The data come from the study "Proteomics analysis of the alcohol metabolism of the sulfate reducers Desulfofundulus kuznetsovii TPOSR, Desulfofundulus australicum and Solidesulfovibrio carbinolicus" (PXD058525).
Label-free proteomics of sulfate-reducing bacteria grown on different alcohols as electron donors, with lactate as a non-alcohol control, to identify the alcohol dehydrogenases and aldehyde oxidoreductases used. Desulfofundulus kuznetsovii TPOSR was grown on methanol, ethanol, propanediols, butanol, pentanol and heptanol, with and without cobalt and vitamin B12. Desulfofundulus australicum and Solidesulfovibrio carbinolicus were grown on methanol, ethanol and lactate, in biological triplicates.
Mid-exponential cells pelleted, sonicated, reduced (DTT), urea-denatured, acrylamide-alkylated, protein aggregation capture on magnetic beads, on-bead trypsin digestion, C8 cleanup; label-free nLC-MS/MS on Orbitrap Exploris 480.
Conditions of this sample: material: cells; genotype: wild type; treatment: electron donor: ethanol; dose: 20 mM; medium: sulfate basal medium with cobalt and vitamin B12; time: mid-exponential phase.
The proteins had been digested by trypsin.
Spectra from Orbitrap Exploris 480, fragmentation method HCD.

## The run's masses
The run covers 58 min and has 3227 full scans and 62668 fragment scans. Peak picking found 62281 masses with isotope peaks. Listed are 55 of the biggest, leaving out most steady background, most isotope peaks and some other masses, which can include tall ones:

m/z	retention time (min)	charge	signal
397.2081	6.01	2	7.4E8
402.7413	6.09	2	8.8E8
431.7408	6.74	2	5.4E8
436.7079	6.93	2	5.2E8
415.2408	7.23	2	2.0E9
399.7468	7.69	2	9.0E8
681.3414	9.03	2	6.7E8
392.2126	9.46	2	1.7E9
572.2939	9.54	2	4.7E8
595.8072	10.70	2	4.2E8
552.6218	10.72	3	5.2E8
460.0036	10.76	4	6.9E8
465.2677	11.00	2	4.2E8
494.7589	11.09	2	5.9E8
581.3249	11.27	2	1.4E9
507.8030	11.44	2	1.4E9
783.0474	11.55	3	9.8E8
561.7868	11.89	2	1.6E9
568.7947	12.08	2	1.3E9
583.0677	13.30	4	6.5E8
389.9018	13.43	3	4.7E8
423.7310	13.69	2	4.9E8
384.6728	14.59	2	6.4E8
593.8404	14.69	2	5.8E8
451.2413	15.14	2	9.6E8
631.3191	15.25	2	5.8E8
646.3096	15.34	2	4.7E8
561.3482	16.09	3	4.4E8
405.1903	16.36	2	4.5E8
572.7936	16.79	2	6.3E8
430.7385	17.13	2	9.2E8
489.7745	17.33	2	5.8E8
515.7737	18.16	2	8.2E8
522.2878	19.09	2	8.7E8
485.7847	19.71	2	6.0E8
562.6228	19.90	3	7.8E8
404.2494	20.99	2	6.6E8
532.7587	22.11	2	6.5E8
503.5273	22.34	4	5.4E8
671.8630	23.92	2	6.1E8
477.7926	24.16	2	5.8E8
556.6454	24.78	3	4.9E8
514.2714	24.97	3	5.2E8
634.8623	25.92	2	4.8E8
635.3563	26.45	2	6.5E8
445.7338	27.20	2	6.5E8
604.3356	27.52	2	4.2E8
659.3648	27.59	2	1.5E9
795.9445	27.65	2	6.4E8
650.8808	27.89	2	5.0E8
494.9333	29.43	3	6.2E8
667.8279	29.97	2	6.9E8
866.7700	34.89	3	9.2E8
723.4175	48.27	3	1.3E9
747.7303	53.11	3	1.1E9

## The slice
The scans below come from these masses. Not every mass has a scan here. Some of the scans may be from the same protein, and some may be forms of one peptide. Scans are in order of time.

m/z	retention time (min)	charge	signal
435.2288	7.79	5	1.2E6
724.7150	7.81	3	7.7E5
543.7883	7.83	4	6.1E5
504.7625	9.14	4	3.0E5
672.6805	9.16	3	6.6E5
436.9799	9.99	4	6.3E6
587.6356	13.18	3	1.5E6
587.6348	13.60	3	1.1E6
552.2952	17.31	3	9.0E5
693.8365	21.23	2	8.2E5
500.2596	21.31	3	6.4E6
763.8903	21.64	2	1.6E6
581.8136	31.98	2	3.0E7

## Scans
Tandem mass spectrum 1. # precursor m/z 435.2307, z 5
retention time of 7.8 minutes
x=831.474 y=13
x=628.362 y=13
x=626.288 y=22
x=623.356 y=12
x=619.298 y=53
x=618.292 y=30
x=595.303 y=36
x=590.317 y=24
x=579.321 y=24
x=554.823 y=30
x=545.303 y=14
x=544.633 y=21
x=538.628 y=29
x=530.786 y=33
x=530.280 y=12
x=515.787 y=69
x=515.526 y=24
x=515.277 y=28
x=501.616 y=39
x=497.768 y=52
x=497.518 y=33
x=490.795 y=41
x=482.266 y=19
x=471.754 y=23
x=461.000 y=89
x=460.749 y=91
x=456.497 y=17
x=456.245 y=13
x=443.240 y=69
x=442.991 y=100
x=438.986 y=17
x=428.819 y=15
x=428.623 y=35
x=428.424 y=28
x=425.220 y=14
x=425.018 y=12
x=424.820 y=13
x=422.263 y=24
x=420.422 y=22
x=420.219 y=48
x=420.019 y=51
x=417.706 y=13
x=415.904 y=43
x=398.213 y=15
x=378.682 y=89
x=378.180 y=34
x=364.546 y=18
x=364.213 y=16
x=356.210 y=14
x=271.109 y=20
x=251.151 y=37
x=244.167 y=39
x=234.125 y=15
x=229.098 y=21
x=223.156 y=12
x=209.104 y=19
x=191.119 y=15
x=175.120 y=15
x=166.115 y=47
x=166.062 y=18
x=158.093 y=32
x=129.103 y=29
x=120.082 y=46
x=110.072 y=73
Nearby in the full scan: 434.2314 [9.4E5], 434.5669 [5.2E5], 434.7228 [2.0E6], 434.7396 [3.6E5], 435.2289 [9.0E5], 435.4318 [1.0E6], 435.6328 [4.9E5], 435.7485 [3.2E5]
Likeliest peptide: NAFAHESGIHQHGVLKDRR
Certainty: 99%
Labelled peaks:
110.072 imm H
166.115 y2++
120.082 imm F
415.904 y10+++
490.795 y8++
501.616 y13+++
158.093 a2
554.823 y9++
422.263 y7++
590.317 y15+++
544.633 y14+++
398.213 y17^5
175.120 y1
623.356 y10++

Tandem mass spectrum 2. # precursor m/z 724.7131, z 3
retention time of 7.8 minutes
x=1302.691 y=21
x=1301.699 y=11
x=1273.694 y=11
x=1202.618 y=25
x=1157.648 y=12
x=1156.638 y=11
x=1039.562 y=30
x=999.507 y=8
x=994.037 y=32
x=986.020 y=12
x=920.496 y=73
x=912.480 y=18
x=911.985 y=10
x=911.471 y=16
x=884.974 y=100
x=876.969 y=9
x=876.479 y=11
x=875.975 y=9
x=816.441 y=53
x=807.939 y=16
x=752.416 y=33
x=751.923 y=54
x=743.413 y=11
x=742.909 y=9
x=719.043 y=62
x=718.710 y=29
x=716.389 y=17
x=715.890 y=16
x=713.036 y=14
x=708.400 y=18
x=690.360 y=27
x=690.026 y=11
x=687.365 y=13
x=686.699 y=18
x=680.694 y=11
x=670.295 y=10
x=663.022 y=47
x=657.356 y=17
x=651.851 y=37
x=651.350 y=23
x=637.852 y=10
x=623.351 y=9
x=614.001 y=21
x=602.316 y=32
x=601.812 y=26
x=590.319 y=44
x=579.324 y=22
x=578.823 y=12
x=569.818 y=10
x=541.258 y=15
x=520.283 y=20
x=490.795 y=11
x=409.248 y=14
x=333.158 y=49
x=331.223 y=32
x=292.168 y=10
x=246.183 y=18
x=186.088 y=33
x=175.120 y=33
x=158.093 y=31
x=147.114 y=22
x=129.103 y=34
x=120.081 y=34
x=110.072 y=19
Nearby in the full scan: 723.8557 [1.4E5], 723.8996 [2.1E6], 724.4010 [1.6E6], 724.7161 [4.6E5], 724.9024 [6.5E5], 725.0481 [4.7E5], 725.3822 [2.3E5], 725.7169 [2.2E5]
The same neutral mass as scan 1, in a different charge state and at about the same time. The peaks in common include scan 1's y1, y8++ and y10++.
Likeliest peptide: NAFAHESGIHQHGVLKDRR
Certainty: 99%
Labelled peaks:
884.974 y15++
920.496 y16++
719.043 precursor-NH3+++
751.923 y13++
816.441 y14++
333.158 b3
663.022 y17+++
120.081 imm F
186.088 b2
175.120 y1
994.037 y17++
331.223 y2
158.093 a2
718.710 precursor-H2O+++
614.001 y16+++
110.072 imm H
686.699 y18+++
912.480 y16-NH3++ M+1
708.400 y12++
911.471 y16-H2O++
807.939 y14-NH3++
541.258 b5
876.479 y15-H2O++ M+1
490.795 y8++
743.413 y13-NH3++
911.985 y16-NH3++
670.295 b6
875.975 y15-H2O++
623.351 y10++
742.909 y13-H2O++
999.507 b18++

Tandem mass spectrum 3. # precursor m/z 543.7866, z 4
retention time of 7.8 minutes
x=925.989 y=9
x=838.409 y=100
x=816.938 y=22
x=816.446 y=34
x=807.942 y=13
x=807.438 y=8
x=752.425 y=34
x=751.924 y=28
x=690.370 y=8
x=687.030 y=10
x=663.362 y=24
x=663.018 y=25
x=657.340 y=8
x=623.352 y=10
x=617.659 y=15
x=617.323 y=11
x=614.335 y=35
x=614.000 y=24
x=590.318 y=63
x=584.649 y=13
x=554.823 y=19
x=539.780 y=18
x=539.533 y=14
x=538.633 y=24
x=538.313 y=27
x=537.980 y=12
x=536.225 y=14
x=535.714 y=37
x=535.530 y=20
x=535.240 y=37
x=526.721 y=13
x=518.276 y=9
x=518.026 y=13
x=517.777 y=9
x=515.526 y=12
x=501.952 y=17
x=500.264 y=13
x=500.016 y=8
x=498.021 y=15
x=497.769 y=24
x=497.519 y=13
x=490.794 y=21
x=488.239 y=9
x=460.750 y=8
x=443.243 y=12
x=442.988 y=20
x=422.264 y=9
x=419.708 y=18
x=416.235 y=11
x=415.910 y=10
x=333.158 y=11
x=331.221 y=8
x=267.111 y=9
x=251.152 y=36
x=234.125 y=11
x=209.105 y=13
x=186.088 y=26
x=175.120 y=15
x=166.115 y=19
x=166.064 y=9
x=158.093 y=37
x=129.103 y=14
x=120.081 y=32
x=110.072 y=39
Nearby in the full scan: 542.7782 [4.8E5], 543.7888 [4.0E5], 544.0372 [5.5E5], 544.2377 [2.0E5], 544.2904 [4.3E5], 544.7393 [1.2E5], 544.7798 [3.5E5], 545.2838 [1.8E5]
The same neutral mass as scan 1, in a different charge state and at about the same time. Recurring here: that scan's y1, y2++, y7++, y8++, y9++, y10++, y10+++ and y15+++.
Likeliest peptide: NAFAHESGIHQHGVLKDRR
Certainty: 99%
Labelled peaks:
590.318 y15+++
110.072 imm H
158.093 a2
614.335 y16+++ M+1
816.446 y14++
752.425 y13++ M+1
120.081 imm F
751.924 y13++
186.088 b2
663.018 y17+++
497.769 y17++++ M+1
614.000 y16+++
490.794 y8++
554.823 y9++
166.115 y2++
539.780 precursor-NH3++++ M+1
175.120 y1
498.021 y17++++ M+2
539.533 precursor-NH3++++
807.942 y14-NH3++
497.519 y17++++
333.158 b3
623.352 y10++
415.910 y10+++
422.264 y7++
807.438 y14-H2O++
460.750 y16++++
331.221 y2

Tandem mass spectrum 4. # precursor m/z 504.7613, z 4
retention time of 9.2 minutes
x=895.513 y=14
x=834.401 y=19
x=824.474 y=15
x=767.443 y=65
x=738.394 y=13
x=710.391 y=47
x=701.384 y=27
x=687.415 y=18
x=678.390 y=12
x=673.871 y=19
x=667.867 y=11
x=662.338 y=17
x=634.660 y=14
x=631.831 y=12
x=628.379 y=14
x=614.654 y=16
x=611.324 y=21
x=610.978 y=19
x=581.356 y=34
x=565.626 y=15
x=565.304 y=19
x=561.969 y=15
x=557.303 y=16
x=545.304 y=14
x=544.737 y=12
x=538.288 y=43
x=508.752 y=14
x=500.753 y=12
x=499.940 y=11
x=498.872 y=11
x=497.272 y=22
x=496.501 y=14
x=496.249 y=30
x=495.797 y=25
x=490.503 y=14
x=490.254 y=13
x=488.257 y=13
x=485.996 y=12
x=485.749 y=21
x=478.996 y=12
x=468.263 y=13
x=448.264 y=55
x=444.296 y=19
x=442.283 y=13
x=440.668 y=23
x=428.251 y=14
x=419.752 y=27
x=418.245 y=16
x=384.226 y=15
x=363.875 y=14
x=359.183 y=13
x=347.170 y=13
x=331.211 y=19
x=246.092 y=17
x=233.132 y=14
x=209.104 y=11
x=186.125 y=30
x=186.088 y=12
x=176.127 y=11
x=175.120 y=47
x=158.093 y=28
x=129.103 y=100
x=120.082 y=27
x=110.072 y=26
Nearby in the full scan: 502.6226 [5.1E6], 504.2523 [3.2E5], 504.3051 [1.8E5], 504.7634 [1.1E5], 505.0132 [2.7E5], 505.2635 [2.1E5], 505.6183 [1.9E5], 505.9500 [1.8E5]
Relative to scan 1, the neutral mass is about 156.10 Da lighter. The peaks in common include scan 1's y1. Shifted by that mass, divided by the ion's charge: that scan's y10++ to 545.304 (y9++ here), y10+++ to 363.875 (y9+++ here), y15+++ to 538.288 (y14+++ here).
Likeliest peptide: NAFAHESGIHQHGVLKDR
Certainty: 98%
Labelled peaks:
175.120 y1
538.288 y14+++
158.093 a2
120.082 imm F
110.072 imm H
610.978 y16+++
673.871 y12++
687.415 y6
614.654 b17+++
418.245 y3
561.969 y15+++
824.474 y7
634.660 y17+++
545.304 y9++
363.875 y9+++
468.263 y8-NH3++
738.394 y13++
186.088 b2

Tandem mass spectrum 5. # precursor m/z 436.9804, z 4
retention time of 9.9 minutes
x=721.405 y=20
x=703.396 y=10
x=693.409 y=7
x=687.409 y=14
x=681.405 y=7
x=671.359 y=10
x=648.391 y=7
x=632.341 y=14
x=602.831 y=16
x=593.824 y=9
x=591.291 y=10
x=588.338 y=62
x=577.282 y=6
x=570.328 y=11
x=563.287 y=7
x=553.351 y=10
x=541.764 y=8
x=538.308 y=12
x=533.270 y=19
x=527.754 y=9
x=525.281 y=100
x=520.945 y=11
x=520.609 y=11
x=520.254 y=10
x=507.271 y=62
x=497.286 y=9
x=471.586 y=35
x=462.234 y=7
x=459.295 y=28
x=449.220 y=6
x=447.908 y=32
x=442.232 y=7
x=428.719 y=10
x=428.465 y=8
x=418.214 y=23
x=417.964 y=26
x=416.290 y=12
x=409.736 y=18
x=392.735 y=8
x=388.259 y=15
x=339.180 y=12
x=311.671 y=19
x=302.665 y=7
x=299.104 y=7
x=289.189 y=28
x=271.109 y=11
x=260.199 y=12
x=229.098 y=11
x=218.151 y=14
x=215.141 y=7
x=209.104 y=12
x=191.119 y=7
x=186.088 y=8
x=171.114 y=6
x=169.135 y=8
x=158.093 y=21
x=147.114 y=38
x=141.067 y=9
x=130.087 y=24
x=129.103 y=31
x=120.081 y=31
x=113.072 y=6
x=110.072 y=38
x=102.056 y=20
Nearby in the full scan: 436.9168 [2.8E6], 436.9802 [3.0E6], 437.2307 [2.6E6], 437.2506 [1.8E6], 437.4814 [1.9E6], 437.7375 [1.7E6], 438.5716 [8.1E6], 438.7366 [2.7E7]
Against scan 4, the neutral mass is about 271.12 Da lighter. Shared peaks include that scan's b2. Moved by the same mass, divided by the ion's charge: that scan's y6 to 416.290 (y4 here), y7 to 553.351 (y5 here), y9++ to 409.736 (y7++ here), y12++ to 538.308 (y10++ here), y13++ to 602.831 (y11++ here).
Likeliest peptide: NAFAHESGIHQHGVLK
Certainty: 99%
Labelled peaks:
147.114 y1
110.072 imm H
471.586 y13+++
447.908 y12+++
120.081 imm F
129.103 y1-H2O
130.087 y1-NH3
158.093 a2
102.056 imm E
409.736 y7++
602.831 y11++
260.199 y2
416.290 y4
538.308 y10++
520.945 y14+++ M+1
520.609 y14+++
553.351 y5
671.359 y12++
593.824 y11-H2O++
186.088 b2
681.405 y6
Likely also present: EARPAPVEAVAAK/3 at m/z 436.92, with y2 218.151, y3 289.189, y4 388.259, y5 459.295, b5 525.281, y6 588.338, y7 687.409, b7 721.405

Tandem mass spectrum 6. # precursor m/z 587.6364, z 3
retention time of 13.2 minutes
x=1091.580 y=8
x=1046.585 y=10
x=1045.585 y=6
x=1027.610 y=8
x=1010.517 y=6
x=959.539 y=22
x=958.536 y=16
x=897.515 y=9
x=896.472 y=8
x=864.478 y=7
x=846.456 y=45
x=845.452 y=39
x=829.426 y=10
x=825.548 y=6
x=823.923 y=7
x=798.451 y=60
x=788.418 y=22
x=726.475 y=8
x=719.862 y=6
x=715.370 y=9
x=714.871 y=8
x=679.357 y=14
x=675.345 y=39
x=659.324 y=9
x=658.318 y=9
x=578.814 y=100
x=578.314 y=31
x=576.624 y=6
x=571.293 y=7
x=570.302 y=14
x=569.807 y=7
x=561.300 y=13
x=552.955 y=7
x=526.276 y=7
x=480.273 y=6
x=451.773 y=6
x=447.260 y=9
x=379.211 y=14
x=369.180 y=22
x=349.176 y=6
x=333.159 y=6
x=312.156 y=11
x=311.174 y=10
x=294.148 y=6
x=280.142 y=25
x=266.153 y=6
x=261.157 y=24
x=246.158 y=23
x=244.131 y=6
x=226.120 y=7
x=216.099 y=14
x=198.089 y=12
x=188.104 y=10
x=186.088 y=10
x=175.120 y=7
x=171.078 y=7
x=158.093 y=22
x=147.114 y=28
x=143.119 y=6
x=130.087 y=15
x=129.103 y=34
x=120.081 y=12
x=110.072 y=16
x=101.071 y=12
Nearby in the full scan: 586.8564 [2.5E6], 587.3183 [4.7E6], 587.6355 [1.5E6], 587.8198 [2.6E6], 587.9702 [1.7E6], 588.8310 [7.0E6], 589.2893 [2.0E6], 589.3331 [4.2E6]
Likeliest peptide: NAFAHESGIH[Oxidation]QHGVLK
Certainty: 15%
Lower-ranked matches: NAFAHESGIHQH[Oxidation]GVLK, 10%; NAFAH[Oxidation]ESGIHQHGVLK, 10%; something else, 65%
Labelled peaks for the leading candidate:
129.103 y1-H2O
147.114 y1
788.418 y14++
158.093 a2
110.072 imm H
130.087 y1-NH3
679.357 y12++
120.081 imm F
101.071 imm Q
186.088 b2
715.370 y13++ M+1
714.871 y13++
1091.580 y10
823.923 y15++
333.159 b3

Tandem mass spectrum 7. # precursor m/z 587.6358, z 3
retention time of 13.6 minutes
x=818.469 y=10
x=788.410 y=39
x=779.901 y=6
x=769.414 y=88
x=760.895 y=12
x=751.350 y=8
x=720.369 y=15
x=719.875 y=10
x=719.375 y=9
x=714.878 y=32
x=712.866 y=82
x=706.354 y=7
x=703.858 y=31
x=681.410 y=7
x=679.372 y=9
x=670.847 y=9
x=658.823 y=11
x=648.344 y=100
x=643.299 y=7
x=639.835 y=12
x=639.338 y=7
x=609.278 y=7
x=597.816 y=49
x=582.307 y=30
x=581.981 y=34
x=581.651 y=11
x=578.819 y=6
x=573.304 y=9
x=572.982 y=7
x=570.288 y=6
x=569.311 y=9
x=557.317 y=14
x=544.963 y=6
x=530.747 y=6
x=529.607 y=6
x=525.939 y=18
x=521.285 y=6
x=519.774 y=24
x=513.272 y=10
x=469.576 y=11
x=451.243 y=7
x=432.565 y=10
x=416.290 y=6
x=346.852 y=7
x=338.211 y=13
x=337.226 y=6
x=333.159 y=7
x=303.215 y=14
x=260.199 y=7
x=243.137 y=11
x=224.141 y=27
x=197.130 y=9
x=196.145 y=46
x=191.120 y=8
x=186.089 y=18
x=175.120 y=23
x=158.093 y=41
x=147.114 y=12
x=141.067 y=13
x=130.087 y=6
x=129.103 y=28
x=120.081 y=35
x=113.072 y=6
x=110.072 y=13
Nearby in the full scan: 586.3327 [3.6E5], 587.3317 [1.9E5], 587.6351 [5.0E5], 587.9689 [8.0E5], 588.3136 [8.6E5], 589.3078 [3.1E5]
Likeliest peptide: NAFAH[Oxidation]ESGIHQHGVLK
Certainty: 35%
Lower-ranked matches: something else, 65%
Labelled peaks:
158.093 a2
788.410 y14++
120.081 imm F
714.878 y13++
129.103 y1-H2O
186.089 b2
110.072 imm H
147.114 y1
818.469 y7
670.847 y12-NH3++
751.350 b14++
260.199 y2
333.159 b3
681.410 y6
416.290 y4
779.901 y14-NH3++
130.087 y1-NH3

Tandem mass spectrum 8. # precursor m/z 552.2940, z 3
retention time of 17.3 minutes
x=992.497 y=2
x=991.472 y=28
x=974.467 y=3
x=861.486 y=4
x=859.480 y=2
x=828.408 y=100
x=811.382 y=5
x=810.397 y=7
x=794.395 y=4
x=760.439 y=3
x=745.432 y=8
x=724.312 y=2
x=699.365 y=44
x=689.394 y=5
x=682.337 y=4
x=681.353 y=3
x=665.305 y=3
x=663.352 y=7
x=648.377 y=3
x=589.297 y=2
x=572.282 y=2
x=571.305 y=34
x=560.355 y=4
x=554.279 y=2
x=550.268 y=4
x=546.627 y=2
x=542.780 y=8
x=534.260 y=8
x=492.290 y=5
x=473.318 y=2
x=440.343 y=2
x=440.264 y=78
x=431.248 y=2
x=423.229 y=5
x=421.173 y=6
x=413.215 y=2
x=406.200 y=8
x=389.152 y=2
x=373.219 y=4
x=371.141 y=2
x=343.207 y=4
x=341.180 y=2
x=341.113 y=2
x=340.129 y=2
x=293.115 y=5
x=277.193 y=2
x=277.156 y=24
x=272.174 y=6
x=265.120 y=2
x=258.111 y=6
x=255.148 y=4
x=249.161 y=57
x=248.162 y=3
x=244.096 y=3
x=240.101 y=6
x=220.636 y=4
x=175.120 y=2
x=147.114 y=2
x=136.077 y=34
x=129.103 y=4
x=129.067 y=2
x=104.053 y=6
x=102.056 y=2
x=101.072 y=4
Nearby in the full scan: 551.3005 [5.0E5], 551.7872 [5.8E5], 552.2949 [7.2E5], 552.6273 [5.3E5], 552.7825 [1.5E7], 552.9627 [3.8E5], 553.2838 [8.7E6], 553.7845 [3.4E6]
Likeliest peptide: RTYEIMTAESIGRK
Certainty: 98%
Labelled peaks:
699.365 y12++
136.077 imm Y
663.352 b5
272.174 y5-NH3++
104.053 imm M
689.394 y6
550.268 b4
794.395 b6
343.207 y3-NH3
560.355 y5
129.103 y1-H2O
861.486 y8
760.439 y7
147.114 y1
546.627 precursor-NH3+++
102.056 imm E
431.248 y8++
473.318 y4
Likely also present: LYEQMPAPR/2 at m/z 552.78, with y1 175.120, b2 277.156, b3 406.200, y4 440.264, b4 534.260, y5 571.305, b5 665.305, y7 828.408, y8 991.472

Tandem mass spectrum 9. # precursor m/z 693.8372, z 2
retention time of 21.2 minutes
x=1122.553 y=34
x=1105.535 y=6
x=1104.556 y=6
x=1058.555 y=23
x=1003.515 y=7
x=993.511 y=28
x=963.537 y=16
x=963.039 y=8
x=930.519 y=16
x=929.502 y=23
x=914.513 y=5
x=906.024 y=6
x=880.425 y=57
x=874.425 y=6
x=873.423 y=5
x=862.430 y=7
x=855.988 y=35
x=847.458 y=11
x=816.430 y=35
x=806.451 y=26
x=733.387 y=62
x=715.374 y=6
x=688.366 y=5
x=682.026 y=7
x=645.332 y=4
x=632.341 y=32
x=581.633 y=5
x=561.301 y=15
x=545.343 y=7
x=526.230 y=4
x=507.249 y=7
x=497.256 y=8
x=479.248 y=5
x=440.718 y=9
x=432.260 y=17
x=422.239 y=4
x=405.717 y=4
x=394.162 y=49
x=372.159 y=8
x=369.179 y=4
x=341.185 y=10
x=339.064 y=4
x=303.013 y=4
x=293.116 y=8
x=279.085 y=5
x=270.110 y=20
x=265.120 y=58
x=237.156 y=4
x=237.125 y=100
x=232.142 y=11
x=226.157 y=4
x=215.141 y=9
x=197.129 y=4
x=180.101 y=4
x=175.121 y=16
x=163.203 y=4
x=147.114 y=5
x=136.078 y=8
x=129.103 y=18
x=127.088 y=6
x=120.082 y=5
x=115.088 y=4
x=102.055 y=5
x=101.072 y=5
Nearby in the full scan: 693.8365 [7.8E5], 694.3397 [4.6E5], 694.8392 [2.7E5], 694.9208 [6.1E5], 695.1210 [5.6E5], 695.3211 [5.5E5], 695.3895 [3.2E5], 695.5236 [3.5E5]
Likeliest peptide: TYEIM[Oxidation]TAESIGR
Certainty: 99%
Labelled peaks:
237.125 a2
733.387 y7
265.120 b2
880.425 y8
394.162 b3
816.430 y8-CH4SO
1122.553 y10
632.341 y6
993.511 y9
1058.555 y10-CH4SO
432.260 y4
175.121 y1
561.301 y5
232.142 y2
440.718 y8++
136.078 imm Y
293.116 internal-YE
497.256 y9++
507.249 b4
715.374 y7-H2O
1105.535 y10-NH3
102.055 imm E

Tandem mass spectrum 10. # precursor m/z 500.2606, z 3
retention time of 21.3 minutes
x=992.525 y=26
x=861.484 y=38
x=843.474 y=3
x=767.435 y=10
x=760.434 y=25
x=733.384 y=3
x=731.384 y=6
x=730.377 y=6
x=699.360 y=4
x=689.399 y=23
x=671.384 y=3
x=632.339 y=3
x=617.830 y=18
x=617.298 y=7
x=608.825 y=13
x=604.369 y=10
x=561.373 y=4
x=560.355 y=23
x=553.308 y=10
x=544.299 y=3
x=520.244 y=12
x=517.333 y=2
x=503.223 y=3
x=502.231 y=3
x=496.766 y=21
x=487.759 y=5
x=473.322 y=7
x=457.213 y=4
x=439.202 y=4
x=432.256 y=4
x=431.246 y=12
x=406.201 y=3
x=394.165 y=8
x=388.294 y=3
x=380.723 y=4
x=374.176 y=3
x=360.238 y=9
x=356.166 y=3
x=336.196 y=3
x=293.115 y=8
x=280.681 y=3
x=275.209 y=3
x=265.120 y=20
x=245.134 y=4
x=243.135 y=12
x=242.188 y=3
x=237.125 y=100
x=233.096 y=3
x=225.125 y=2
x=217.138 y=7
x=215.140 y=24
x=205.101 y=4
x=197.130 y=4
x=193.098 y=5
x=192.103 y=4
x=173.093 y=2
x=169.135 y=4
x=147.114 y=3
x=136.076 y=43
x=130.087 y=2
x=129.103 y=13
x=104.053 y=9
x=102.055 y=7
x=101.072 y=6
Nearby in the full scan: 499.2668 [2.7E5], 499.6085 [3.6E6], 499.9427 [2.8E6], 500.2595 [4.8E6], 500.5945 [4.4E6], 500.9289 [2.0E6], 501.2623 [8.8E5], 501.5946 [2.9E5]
Relative to scan 8, the neutral mass is about 156.10 Da lighter. Shared peaks include scan 8's y1, y4, y5, y6, y7, y8, y8++ and y12++. Shifted by that mass: scan 8's b4 to 394.165 (b3 here).
Likeliest peptide: TYEIMTAESIGRK
Certainty: 99%
Labelled peaks:
237.125 a2
136.076 imm Y
861.484 y8
992.525 y9
760.434 y7
215.140 internal-EI-CO
689.399 y6
560.355 y5
496.766 y9++
265.120 b2
617.830 y11++
129.103 y1-H2O
608.825 y11-H2O++
431.246 y8++
243.135 internal-EI
553.308 y10++
104.053 imm M
360.238 y3
293.115 internal-YE
394.165 b3
102.055 imm E
473.322 y4
217.138 internal-IM-CO
487.759 y9-H2O++
380.723 y7++
699.360 y12++
205.101 internal-MT-CO
245.134 internal-IM
233.096 internal-MT
374.176 internal-EIM
336.196 y6-H2O++
356.166 internal-EIM-H2O
843.474 y8-H2O
147.114 y1
544.299 y10-H2O++
406.201 internal-YEI
671.384 y6-H2O
280.681 y5++
225.125 internal-EI-H2O
130.087 y1-NH3
173.093 internal-TA
Likely also present: KDFEPLYSELKK/3 at m/z 499.61, with y2 275.209, y3 388.294, b4 520.244, y5 604.369, b5 617.298, b6 730.377, y6 767.435

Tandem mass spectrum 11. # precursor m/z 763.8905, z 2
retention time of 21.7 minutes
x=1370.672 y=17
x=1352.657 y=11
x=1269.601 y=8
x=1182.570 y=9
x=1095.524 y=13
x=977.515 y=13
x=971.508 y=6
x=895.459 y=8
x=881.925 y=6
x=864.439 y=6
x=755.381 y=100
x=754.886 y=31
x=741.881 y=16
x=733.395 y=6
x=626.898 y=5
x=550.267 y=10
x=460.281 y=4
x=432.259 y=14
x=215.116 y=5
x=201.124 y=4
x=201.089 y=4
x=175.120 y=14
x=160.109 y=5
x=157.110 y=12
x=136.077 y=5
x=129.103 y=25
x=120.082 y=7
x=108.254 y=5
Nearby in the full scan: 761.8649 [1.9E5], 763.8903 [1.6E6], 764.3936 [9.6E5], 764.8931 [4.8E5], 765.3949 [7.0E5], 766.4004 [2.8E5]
Compared with scan 8, this peptide measures about 128.09 Da lighter. Recurring here: scan 8's b4. Shifted by that mass: that scan's y5 to 432.259 (y4 here), y8 to 733.395 (y7 here).
Likeliest peptide: RTYEIMTAESIGR
Certainty: 99%
Labelled peaks:
755.381 precursor-NH3++
754.886 precursor-H2O++
1370.672 y12
175.120 y1
432.259 y4
977.515 y9
1095.524 b9
157.110 y1-H2O
1352.657 b12
550.267 b4
1182.570 b10
864.439 y8
733.395 y7
136.077 imm Y
215.116 y2-NH3
201.089 internal-AE
201.124 internal-SI

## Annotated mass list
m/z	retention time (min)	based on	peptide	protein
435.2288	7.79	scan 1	NAFAHESGIHQHGVLKDRR	leuA
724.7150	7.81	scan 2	NAFAHESGIHQHGVLKDRR	leuA
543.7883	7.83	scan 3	NAFAHESGIHQHGVLKDRR	leuA
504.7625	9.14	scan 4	NAFAHESGIHQHGVLKDR	leuA
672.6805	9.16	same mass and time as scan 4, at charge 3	NAFAHESGIHQHGVLKDR	leuA
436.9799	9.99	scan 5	NAFAHESGIHQHGVLK	leuA
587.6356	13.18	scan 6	NAFAHESGIH[Oxidation]QHGVLK (only a guess)	leuA, if the peptide is right
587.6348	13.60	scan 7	NAFAH[Oxidation]ESGIHQHGVLK (only a guess)	leuA, if the peptide is right
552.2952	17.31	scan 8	RTYEIMTAESIGRK	leuA
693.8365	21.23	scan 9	TYEIM[Oxidation]TAESIGR	leuA
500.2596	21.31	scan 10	TYEIMTAESIGRK	leuA
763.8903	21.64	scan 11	RTYEIMTAESIGR	leuA
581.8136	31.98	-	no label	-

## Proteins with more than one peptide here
- Scans 1, 2, 3, 4, 5, 8, 9, 10 and 11: 7 peptides of 2-isopropylmalate synthase (leuA, A0A4P6HM07, Solidesulfovibrio carbinolicus). These scans cover residues 293-324 of its 513 residues. Scans 6 and 7 may belong here too.